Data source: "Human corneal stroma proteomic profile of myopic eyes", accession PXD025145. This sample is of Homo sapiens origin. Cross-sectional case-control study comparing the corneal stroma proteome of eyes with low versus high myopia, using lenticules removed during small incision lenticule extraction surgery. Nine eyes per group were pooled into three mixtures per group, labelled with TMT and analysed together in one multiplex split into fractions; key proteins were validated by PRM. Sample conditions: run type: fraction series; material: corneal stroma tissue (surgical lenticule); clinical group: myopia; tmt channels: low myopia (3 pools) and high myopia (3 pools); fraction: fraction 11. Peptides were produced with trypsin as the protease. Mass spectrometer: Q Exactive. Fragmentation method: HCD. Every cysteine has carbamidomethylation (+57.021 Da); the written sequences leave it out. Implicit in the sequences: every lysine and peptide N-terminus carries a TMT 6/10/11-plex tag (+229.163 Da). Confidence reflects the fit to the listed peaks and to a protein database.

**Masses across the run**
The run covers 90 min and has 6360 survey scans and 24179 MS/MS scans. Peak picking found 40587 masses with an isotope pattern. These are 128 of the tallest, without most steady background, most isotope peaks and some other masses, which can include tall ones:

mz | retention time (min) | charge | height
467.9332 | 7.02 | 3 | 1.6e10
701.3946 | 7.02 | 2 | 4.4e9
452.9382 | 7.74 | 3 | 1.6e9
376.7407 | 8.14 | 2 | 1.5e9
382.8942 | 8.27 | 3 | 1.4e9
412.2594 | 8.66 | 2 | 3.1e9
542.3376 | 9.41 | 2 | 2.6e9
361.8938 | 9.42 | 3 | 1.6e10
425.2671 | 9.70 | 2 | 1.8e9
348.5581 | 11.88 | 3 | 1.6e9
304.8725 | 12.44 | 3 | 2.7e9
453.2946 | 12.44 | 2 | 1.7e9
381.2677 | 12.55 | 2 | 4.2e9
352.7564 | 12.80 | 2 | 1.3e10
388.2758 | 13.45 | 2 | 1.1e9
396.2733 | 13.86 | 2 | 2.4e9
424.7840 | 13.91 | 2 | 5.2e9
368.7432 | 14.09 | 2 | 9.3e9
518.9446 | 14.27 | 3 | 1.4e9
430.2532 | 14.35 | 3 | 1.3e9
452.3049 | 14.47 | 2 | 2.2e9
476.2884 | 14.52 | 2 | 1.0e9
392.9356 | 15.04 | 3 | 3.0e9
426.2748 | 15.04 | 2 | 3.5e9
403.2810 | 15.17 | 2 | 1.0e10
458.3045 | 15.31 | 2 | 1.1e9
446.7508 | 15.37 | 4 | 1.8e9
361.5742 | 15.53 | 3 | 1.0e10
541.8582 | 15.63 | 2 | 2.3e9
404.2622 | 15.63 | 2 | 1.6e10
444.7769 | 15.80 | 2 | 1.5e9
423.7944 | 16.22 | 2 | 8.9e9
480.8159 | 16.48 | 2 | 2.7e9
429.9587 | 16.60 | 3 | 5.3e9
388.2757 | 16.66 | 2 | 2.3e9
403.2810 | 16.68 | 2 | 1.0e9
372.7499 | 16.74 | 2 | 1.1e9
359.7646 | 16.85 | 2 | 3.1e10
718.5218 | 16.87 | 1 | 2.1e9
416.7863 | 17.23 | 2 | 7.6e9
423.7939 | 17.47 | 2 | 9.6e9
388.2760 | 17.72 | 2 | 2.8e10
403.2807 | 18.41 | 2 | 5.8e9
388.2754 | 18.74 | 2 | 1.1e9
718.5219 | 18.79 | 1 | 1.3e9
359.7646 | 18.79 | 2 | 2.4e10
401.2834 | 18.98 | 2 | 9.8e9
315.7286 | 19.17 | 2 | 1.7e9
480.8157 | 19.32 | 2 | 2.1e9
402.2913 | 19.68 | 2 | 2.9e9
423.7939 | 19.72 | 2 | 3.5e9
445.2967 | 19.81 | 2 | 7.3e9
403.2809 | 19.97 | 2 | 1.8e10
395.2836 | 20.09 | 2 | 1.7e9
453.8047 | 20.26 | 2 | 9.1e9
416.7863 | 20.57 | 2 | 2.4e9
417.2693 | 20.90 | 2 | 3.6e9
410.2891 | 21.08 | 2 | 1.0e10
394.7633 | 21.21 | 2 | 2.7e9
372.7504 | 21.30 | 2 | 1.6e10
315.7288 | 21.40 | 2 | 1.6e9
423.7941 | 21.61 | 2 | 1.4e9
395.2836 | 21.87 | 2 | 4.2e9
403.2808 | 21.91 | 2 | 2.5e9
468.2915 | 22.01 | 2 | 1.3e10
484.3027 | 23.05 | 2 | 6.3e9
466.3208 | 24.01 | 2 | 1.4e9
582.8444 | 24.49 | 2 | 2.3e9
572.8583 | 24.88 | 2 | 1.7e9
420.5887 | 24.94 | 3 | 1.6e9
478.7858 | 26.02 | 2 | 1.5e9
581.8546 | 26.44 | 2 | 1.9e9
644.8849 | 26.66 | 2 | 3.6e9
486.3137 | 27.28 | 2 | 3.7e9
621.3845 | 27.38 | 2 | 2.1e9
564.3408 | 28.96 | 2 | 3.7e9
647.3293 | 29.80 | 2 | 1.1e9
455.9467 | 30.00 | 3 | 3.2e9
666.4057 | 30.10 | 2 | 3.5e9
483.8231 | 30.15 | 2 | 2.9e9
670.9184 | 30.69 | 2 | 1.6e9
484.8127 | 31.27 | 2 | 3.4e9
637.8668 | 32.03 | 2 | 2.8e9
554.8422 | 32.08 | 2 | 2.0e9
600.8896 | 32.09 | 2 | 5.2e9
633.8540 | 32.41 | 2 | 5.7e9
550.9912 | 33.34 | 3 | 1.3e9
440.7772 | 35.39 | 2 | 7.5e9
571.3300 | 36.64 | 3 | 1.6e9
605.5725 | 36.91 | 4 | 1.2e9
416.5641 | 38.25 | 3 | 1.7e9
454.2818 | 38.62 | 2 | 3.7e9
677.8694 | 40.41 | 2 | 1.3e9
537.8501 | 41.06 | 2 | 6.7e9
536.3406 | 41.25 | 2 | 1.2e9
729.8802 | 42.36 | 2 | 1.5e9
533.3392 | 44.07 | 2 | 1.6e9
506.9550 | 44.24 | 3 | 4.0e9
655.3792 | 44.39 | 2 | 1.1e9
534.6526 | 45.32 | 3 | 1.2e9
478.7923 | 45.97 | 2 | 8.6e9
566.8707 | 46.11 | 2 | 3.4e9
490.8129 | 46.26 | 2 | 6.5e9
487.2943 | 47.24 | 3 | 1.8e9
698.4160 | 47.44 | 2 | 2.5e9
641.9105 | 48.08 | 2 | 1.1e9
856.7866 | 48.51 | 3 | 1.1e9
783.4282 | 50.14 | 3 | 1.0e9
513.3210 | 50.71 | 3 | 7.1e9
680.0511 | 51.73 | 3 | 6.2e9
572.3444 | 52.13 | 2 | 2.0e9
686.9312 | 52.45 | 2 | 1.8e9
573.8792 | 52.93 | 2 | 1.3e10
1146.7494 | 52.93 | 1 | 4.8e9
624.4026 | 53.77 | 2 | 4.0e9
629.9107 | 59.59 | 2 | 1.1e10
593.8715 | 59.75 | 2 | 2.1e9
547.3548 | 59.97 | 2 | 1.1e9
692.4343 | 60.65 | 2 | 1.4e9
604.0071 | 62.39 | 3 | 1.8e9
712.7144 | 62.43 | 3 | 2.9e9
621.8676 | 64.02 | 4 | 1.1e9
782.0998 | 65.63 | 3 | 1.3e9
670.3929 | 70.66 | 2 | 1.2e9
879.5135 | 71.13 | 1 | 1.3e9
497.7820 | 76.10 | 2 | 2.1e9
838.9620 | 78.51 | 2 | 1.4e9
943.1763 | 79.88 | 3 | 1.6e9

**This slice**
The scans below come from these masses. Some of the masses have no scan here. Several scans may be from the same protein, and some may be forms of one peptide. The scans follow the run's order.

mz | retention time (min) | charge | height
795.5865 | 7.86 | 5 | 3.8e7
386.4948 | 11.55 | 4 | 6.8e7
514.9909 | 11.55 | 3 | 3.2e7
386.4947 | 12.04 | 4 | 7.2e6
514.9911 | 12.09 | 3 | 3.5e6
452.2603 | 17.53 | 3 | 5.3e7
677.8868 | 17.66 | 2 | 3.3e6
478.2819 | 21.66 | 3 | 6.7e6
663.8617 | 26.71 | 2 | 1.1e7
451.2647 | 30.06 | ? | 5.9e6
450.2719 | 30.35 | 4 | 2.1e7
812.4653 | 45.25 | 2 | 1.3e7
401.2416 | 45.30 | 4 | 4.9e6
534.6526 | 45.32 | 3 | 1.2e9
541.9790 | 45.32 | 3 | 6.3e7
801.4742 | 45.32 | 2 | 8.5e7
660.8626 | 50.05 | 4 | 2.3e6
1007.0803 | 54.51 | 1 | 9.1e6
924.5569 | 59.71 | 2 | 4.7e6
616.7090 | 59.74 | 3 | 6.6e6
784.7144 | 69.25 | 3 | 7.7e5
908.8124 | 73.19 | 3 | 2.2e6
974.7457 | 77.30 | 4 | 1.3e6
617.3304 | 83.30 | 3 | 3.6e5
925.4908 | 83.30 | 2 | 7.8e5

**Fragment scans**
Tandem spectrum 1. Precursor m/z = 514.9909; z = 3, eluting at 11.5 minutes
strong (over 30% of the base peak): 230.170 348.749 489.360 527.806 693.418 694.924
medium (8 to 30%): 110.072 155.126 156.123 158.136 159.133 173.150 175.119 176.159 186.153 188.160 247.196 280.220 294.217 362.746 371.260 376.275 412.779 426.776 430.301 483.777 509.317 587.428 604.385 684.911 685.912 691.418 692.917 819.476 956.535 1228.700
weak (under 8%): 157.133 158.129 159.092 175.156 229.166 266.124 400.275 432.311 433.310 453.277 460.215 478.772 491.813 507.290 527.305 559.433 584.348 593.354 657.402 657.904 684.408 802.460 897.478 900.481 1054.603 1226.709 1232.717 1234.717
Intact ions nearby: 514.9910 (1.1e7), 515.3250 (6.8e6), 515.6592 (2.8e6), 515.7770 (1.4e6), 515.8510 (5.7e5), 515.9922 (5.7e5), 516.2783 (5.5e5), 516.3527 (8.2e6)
Interpreted peaks: 376.275: y1, 489.360: y2, 604.385: y3, 691.418: y4, 819.476: y5, 956.535: y6, 478.772: y6^2, 587.428: b1, 294.217: b1^2, 362.746: b2^2, 426.776: b3^2, 1054.603: b5, 527.806: b5^2, 584.348: b6^2, 559.433: a1, 509.317: p-NH3^3, 110.072: Imm-H, 230.170: tag ion
Call: KHQSDLK
Confidence: 0.95
Source protein: Hematopoietic progenitor cell antigen CD34 (CD34, P28906)

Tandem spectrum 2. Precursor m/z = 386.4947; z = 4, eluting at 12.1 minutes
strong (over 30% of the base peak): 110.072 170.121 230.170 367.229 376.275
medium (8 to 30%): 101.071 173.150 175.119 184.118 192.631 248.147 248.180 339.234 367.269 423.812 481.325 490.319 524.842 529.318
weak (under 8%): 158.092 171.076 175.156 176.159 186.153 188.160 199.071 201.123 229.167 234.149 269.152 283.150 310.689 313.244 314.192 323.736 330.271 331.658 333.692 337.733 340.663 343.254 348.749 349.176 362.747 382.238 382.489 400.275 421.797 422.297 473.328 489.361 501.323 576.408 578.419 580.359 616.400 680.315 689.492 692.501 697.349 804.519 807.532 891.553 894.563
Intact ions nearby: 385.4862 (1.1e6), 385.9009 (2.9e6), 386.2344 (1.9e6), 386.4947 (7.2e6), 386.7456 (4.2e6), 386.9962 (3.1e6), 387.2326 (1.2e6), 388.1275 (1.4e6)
Interpreted peaks: 376.275: y1, 367.269: y2^2, 423.812: y3^2, 481.325: y4^2, 524.842: y5^2, 367.229: b1, 184.118: b1^2, 248.147: b2^2, 697.349: b4, 349.176: b4^2, 580.359: y6-NH3^2, 283.150: b3-NH3^2, 680.315: b4-NH3, 340.663: b4-NH3^2, 339.234: a1, 382.238: p-NH3^4, 101.071: Imm-Q, 110.072: Imm-H, 230.170: tag ion
Call: HQSDLKK
Confidence: 0.99
Source protein: Hematopoietic progenitor cell antigen CD34 (CD34, P28906)

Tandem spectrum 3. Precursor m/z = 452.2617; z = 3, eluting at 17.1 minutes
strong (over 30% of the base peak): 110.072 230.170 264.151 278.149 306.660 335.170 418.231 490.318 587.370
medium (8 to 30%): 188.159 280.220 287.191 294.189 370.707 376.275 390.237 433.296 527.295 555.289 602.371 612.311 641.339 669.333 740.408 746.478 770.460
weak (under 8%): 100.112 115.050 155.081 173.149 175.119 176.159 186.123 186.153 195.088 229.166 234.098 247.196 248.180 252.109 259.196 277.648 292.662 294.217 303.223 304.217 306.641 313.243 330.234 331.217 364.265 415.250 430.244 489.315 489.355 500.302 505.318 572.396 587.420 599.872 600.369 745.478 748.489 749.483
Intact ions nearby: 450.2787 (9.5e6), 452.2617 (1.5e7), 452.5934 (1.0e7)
Interpreted peaks: 376.275: y1, 433.296: y2, 490.318: y3, 587.370: y4, 294.189: y4^2, 287.191: b1, 418.231: b2, 555.289: b3, 278.149: b3^2, 612.311: b4, 306.660: b4^2, 669.333: b5, 335.170: b5^2, 259.196: a1, 390.237: a2, 527.295: a3, 641.339: a5, 115.050: internal-GG, 155.081: internal-PG, 195.088: internal-HG, 252.109: internal-HGG, 110.072: Imm-H, 230.170: tag ion
Call: GMHGGVPGGK
Confidence: 0.99
Source protein: Extracellular glycoprotein lacritin (LACRT, Q9GZZ8)

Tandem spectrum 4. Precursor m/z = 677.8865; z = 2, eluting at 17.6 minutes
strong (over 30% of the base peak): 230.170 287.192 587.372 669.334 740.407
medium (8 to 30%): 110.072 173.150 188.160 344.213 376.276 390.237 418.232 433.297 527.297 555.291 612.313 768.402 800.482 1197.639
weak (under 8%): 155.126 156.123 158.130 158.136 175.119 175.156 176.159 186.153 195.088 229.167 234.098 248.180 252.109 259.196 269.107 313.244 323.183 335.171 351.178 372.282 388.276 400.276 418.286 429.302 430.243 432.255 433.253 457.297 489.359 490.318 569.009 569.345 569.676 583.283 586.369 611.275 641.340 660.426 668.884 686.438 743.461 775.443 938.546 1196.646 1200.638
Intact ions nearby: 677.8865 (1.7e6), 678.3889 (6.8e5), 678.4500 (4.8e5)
Same neutral mass as scan 3, at another charge and at about the same time. The peaks in common include scan 3's b3, b4, b5, b5^2, y1, y2, y3 and y4.
Interpreted peaks: 376.276: y1, 433.297: y2, 490.318: y3, 587.372: y4, 686.438: y5, 743.461: y6, 800.482: y7, 287.192: b1, 418.232: b2, 555.291: b3, 612.313: b4, 669.334: b5, 335.171: b5^2, 768.402: b6, 259.196: a1, 390.237: a2, 527.297: a3, 641.340: a5, 740.407: a6, 668.884: p-H2O^2, 195.088: internal-HG, 252.109: internal-HGG, 269.107: internal-MH, 351.178: internal-HGGV, 110.072: Imm-H, 230.170: tag ion
Call: GMHGGVPGGK
Confidence: 0.99
Source protein: Extracellular glycoprotein lacritin (LACRT, Q9GZZ8)

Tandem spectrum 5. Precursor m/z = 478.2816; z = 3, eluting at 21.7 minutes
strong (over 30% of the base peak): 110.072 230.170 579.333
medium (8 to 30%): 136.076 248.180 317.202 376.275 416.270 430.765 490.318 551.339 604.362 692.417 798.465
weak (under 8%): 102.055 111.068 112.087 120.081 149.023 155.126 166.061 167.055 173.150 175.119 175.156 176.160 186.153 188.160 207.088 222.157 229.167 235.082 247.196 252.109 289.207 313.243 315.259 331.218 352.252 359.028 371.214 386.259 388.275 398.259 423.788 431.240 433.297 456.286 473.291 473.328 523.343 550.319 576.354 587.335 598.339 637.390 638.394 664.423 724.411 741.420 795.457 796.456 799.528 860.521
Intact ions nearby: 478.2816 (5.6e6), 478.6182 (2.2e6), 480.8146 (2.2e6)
Interpreted peaks: 376.275: y1, 490.318: y2, 604.362: y3, 741.420: y4, 371.214: y4^2, 317.202: b1, 416.270: b2, 579.333: b3, 692.417: b4, 473.291: y2-NH3, 587.335: y3-NH3, 398.259: b2-H2O, 289.207: a1, 388.275: a2, 551.339: a3, 664.423: a4, 252.109: internal-HN, 110.072: Imm-H, 136.076: Imm-Y, 230.170: tag ion
Call: SVYLHNNK
Confidence: 0.99
Source protein: Podocan (PODN, Q7Z5L7)

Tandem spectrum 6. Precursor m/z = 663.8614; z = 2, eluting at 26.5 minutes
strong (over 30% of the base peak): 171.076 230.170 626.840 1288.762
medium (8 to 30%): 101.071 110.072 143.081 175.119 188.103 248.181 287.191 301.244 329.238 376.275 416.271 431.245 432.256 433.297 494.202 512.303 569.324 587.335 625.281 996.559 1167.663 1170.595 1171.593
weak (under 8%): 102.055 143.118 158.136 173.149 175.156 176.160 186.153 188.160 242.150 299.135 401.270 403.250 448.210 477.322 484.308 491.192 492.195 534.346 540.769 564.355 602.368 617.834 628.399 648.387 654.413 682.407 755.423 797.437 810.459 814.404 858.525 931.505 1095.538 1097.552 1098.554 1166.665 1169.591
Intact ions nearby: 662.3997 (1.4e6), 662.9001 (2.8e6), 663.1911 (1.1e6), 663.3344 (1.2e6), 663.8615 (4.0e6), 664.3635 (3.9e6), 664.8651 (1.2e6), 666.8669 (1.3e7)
Interpreted peaks: 175.119: y1, 416.271: y3, 755.423: y8, 287.191: b1, 814.404: b10, 230.170: tag ion
Call: GGGGGGGGGAPR[+28.0313]GR
Confidence: 0.40
Other candidates: DADFNGTK at M+1 (prob. 0.25); none of these (prob. 0.35)
Different peptides fit this precursor.
Source protein: Serine/arginine-rich splicing factor 1 (SRSF1, Q07955), if the peptide is right

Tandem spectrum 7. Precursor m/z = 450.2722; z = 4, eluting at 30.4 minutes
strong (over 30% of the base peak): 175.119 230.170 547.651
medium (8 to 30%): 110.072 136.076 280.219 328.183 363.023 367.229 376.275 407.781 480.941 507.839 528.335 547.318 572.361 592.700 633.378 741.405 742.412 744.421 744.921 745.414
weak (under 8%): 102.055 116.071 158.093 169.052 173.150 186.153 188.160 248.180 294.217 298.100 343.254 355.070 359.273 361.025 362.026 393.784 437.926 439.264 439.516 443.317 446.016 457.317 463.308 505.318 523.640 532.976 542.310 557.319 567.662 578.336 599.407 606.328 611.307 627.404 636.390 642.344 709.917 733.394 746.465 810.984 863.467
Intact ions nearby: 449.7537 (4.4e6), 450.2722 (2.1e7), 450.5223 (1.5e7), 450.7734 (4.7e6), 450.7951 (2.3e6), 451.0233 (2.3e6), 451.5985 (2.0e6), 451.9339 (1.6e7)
Interpreted peaks: 376.275: y1, 328.183: y3^2, 606.328: y8^2, 294.217: b1^2, 407.781: b3^2, 457.317: b4^2, 507.839: b5^2, 572.361: b6^2, 636.390: b7^2, 446.016: p-NH3^4, 102.055: Imm-E, 230.170: tag ion
Call: KLNVTEQEK, carrying a sodium ion in place of a proton (+21.982 Da) at an undetermined site
Confidence: 0.40
Other candidates: none of these (prob. 0.60)
Source protein: Alpha-enolase (ENO1, P06733), if the peptide is right

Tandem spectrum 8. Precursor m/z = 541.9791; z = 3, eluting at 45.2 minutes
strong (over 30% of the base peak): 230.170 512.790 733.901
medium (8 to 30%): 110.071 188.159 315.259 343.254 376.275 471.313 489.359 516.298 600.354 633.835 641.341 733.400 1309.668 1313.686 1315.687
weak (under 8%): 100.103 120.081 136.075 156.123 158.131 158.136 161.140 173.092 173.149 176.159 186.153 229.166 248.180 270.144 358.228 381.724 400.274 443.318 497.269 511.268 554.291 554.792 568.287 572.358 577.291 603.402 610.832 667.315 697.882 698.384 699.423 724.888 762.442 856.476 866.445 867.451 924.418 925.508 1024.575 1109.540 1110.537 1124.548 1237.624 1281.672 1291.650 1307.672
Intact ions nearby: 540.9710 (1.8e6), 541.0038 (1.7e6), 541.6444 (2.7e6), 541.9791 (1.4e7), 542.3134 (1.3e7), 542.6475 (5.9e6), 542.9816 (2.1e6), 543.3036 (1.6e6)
Interpreted peaks: none made
Call: no peptide assigned

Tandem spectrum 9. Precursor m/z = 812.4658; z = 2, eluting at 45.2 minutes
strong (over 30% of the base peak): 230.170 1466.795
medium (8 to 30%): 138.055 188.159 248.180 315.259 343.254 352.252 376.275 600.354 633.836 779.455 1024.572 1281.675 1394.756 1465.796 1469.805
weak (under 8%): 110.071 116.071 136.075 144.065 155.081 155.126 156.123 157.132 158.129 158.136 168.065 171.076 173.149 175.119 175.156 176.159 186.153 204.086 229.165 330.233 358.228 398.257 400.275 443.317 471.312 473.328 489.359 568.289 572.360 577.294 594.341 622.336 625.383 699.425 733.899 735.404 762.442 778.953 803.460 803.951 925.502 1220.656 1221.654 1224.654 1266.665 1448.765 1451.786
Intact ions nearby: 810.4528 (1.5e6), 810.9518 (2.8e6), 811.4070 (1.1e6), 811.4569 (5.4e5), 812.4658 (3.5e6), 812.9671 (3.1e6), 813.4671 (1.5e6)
Interpreted peaks: none made
Call: no confident match

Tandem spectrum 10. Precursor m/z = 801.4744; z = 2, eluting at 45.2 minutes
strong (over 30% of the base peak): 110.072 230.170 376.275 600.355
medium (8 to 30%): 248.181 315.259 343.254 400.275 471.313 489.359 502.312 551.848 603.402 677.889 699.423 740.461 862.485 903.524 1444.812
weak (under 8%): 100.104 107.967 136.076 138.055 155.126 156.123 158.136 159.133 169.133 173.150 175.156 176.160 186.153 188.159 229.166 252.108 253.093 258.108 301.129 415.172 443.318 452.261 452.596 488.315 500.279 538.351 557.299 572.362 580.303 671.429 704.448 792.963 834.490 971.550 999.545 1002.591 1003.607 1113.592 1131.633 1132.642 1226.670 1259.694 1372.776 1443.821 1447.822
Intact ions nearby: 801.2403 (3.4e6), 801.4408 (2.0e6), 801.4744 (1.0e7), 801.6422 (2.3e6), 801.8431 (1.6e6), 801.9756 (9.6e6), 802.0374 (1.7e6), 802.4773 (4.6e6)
Interpreted peaks: 376.275: y1, 489.359: y2, 603.402: y3, 740.461: y4, 903.524: y5, 452.261: y5^2, 1002.591: y6, 1131.633: y7, 1259.694: y9, 343.254: b1, 400.275: b2, 471.313: b3, 600.355: b4, 699.423: b5, 862.485: b6, 999.545: b7, 500.279: b7^2, 1113.592: b8, 557.299: b8^2, 1226.670: b9, 315.259: a1, 443.318: a3, 572.362: a4, 671.429: a5, 834.490: a6, 971.550: a7, 792.963: p-NH3^2, 252.108: internal-HN, 258.108: internal-GAE, 301.129: internal-YH, 415.172: internal-YHN, 110.072: Imm-H, 136.076: Imm-Y, 230.170: tag ion, 1132.642: y7 13C
Call: IGAEVYHNLK
Confidence: 0.99
Source protein: Alpha-enolase (ENO1, P06733)

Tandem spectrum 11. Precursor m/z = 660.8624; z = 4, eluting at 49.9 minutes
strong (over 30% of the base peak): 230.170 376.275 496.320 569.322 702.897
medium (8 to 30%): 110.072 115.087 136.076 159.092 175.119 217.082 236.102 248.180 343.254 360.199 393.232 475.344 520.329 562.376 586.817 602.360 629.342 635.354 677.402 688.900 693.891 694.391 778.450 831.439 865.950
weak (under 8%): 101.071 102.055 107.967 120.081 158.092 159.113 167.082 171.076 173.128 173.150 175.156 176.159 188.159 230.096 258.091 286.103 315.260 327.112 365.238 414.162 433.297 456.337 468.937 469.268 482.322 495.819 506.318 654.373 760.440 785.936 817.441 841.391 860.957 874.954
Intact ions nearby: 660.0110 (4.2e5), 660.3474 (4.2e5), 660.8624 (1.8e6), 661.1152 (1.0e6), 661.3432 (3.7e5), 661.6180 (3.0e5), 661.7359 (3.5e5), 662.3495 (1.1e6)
Interpreted peaks: 376.275: y1, 475.344: y2, 562.376: y3, 677.402: y4, 778.450: y5, 393.232: b1, 506.318: b2, 496.320: b4^2, 602.360: b6^2, 702.897: b8^2, 831.439: b10^2, 874.954: b11^2, 760.440: y5-H2O, 693.891: b8-H2O^2, 865.950: b11-H2O^2, 365.238: a1, 217.082: internal-TD, 230.096: internal-PC-CO, 258.091: internal-PC, 414.162: internal-PDNS, 101.071: Imm-Q, 136.076: Imm-Y, 230.170: tag ion, 694.391: b8-H2O^2 13C
Call: YIQKPDNSPCSITDSVK at M+1
Confidence: 0.99
Source protein: Target of Nesh-SH3 (ABI3BP, Q7Z7G0)

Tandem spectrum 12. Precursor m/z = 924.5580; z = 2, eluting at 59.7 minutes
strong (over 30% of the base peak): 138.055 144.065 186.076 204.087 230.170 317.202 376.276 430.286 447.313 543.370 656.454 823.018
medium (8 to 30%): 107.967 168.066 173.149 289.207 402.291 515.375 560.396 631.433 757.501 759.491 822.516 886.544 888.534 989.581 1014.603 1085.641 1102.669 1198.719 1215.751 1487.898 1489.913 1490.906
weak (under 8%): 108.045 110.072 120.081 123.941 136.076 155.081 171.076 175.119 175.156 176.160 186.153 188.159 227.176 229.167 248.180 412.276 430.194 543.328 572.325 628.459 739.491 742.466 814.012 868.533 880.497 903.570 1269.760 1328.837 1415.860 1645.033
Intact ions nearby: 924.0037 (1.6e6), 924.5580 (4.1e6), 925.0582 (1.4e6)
Interpreted peaks: 376.276: y1, 447.313: y2, 560.396: y3, 631.433: y4, 759.491: y5, 888.534: y6, 989.581: y7, 1102.669: y8, 1215.751: y9, 1328.837: y10, 317.202: b1, 430.286: b2, 543.370: b3, 656.454: b4, 757.501: b5, 886.544: b6, 1014.603: b7, 1085.641: b8, 1198.719: b9, 1269.760: b10, 742.466: y5-NH3, 543.328: y8-NH3^2, 412.276: b2-H2O, 739.491: b5-H2O, 868.533: b6-H2O, 289.207: a1, 402.291: a2, 515.375: a3, 628.459: a4, 138.055: ox HexNAc fragment, 144.065: ox HexNAc fragment, 168.066: ox HexNAc-2H2O, 186.076: ox HexNAc-H2O, 204.087: ox HexNAc, 823.018: Y0^2, 1645.033: Y0, 227.176: internal-IL, 430.194: internal-TEQA, 230.170: tag ion
Call: SILLTEQALAK with O-linked sugar of composition HexNAc1 (+203.079 Da) (unlocalised)
Confidence: 0.90
Source protein: Extracellular glycoprotein lacritin (LACRT, Q9GZZ8)

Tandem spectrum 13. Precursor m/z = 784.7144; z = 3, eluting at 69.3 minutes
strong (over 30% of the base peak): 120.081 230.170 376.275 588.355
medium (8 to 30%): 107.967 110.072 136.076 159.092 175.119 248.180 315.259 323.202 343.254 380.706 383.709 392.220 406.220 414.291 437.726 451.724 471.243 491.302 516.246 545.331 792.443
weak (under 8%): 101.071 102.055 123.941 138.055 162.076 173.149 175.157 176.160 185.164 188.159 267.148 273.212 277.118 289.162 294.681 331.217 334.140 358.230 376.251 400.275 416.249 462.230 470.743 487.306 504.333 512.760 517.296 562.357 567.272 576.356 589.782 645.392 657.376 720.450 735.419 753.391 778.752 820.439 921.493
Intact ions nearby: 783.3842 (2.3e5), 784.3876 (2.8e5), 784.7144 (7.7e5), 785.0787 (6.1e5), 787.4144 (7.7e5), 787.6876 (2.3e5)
Interpreted peaks: none made
Call: no confident match

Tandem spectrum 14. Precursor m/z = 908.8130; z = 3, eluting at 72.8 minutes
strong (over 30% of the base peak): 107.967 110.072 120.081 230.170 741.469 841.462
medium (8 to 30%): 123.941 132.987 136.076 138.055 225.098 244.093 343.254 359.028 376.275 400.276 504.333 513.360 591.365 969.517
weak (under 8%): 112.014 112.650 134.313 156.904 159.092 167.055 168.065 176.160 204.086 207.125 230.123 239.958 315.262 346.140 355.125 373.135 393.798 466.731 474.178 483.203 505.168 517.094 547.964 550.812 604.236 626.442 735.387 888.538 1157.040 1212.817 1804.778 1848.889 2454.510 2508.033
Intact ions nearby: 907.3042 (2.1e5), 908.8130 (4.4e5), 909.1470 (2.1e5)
Interpreted peaks: 376.275: y1, 504.333: y2, 591.365: y3, 841.462: y5, 969.517: y6, 343.254: b1, 400.276: b2, 513.360: b3, 626.442: b4, 741.469: b5, 888.538: b6, 315.262: a1, 225.098: internal-SH, 244.093: internal-QD, 355.125: internal-EQD-H2O, 373.135: internal-EQD, 110.072: Imm-H, 120.081: Imm-F, 136.076: Imm-Y, 230.170: tag ion
Call: LGILDFTEQDVASHQSYSQK
Confidence: 0.99
Source protein: Hematopoietic progenitor cell antigen CD34 (CD34, P28906)

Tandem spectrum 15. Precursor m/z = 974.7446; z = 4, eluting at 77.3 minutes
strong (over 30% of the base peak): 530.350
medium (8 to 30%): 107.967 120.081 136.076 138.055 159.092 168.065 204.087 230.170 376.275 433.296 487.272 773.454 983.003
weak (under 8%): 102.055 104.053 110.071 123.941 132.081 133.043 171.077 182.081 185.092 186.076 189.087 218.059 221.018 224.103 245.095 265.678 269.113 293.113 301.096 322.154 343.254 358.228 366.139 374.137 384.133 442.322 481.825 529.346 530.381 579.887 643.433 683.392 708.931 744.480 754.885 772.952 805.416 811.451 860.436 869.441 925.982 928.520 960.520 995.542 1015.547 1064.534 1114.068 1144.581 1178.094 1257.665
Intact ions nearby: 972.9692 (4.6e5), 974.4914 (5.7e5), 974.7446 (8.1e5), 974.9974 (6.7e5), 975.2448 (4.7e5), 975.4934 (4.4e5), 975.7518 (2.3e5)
Interpreted peaks: 376.275: y1, 433.296: y2, 530.350: y3, 265.678: y3^2, 643.433: y4, 744.480: y5, 358.228: b1, 487.272: b2, 683.392: b4, 811.451: b5, 1015.547: b7, 1144.581: b8, 1257.665: b9, 754.885: b12^2, 805.416: b13^2, 869.441: b14^2, 925.982: b15^2, 983.003: b16^2, 1064.534: b17^2, 1114.068: b18^2, 1178.094: b19^2, 860.436: b14-H2O^2, 218.059: internal-CG, 293.113: internal-YE, 102.055: Imm-E, 110.071: Imm-H, 120.081: Imm-F, 133.043: Imm-C(cam), 136.076: Imm-Y, 159.092: Imm-W, 230.170: tag ion
Call: QEPVQFGEIGGHTQINYVQWYECGTTIPGK at M+1
Confidence: 0.99
Source protein: Target of Nesh-SH3 (ABI3BP, Q7Z7G0)

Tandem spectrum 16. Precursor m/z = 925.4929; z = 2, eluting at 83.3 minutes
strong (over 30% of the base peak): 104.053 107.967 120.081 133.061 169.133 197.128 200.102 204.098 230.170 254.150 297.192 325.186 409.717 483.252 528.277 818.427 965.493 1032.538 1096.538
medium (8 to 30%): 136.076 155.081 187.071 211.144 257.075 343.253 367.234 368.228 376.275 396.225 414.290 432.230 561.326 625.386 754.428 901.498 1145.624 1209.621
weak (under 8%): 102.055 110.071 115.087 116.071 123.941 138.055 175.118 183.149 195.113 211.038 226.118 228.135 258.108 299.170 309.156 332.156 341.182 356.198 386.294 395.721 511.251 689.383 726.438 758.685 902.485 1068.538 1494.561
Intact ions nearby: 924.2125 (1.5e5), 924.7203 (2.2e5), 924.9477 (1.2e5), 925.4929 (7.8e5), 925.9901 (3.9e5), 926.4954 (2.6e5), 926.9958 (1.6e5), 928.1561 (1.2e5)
Interpreted peaks: 133.061: y1, 204.098: y2, 332.156: y4, 528.277: y6, 343.253: b1, 414.290: b2, 561.326: b3, 689.383: b4, 818.427: b5, 965.493: b6, 1096.538: b7, 1209.621: b8, 187.071: y2-NH3, 258.108: y3-NH3, 511.251: y6-NH3, 625.386: b4-CH4SO, 754.428: b5-CH4SO, 901.498: b6-CH4SO, 1032.538: b7-CH4SO, 1145.624: b8-CH4SO, 386.294: a2, 1068.538: a7, 200.102: internal-GAA, 228.135: internal-VGA, 254.150: internal-PVG, 299.170: internal-VGAA, 325.186: internal-PVGA, 367.234: internal-LPVG, 396.225: internal-PVGAA, 102.055: Imm-E, 104.053: Imm-M, 120.081: Imm-F, 230.170: tag ion
Call: LAM[+15.9949]QEFMILPVGAAN
Confidence: 0.99
Source protein: Alpha-enolase (ENO1, P06733)

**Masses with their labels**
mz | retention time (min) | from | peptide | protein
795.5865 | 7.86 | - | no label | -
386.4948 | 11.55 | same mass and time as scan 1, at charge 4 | KHQSDLK | CD34
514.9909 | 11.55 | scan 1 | KHQSDLK | CD34
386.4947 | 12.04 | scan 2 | HQSDLKK | CD34
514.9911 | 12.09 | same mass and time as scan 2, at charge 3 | HQSDLKK | CD34
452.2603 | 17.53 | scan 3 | GMHGGVPGGK | LACRT
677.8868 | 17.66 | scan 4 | GMHGGVPGGK | LACRT
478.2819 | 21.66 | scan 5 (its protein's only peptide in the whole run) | SVYLHNNK | PODN (rests on one peptide)
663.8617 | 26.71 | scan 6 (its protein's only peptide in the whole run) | GGGGGGGGGAPR[+28.0313]GR (only a guess) | SRSF1, if the peptide is right (rests on one peptide)
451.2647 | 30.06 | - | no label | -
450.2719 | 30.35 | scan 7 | KLNVTEQEK plus a sodium ion in place of a proton (+21.982 Da), site not determined (only a guess) | ENO1, if the peptide is right
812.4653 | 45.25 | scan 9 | no label | -
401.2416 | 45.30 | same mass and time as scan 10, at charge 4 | IGAEVYHNLK | ENO1
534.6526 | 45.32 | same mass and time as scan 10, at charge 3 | IGAEVYHNLK | ENO1
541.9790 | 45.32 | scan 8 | no label | -
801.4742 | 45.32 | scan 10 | IGAEVYHNLK | ENO1
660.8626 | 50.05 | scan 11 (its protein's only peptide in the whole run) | YIQKPDNSPCSITDSVK at M+1 | ABI3BP (rests on one peptide)
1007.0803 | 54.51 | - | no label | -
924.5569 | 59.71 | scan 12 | SILLTEQALAK with O-linked sugar of composition HexNAc1 (+203.079 Da) (unlocalised) | LACRT
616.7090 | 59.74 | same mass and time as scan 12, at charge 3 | SILLTEQALAK with O-linked sugar of composition HexNAc1 (+203.079 Da); the site is not settled | LACRT
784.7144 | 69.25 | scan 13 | no label | -
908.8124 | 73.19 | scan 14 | LGILDFTEQDVASHQSYSQK | CD34
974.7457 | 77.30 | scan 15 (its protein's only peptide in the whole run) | QEPVQFGEIGGHTQINYVQWYECGTTIPGK at M+1 | ABI3BP (rests on one peptide)
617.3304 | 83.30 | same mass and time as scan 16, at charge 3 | LAM[+15.9949]QEFMILPVGAAN | ENO1
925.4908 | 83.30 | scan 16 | LAM[+15.9949]QEFMILPVGAAN | ENO1

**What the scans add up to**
- Scans 1, 2 and 14: 3 peptides of Hematopoietic progenitor cell antigen CD34 (CD34, P28906). These scans cover residues 262-289 of its 385 residues.
- Scans 3, 4 and 12: 2 peptides of Extracellular glycoprotein lacritin (LACRT, Q9GZZ8). These scans cover residues 91-101 and 105-114 of its 138 residues.
- Scans 10 and 16: 2 peptides of Alpha-enolase (ENO1, P06733). These scans cover residues 163-177 and 184-193 of its 434 residues. Scan 7 may belong here too.
- Scans 11 and 15: 2 peptides of Target of Nesh-SH3 (ABI3BP, Q7Z7G0). These scans cover residues 798-814 and 1038-1067 of its 1068 residues.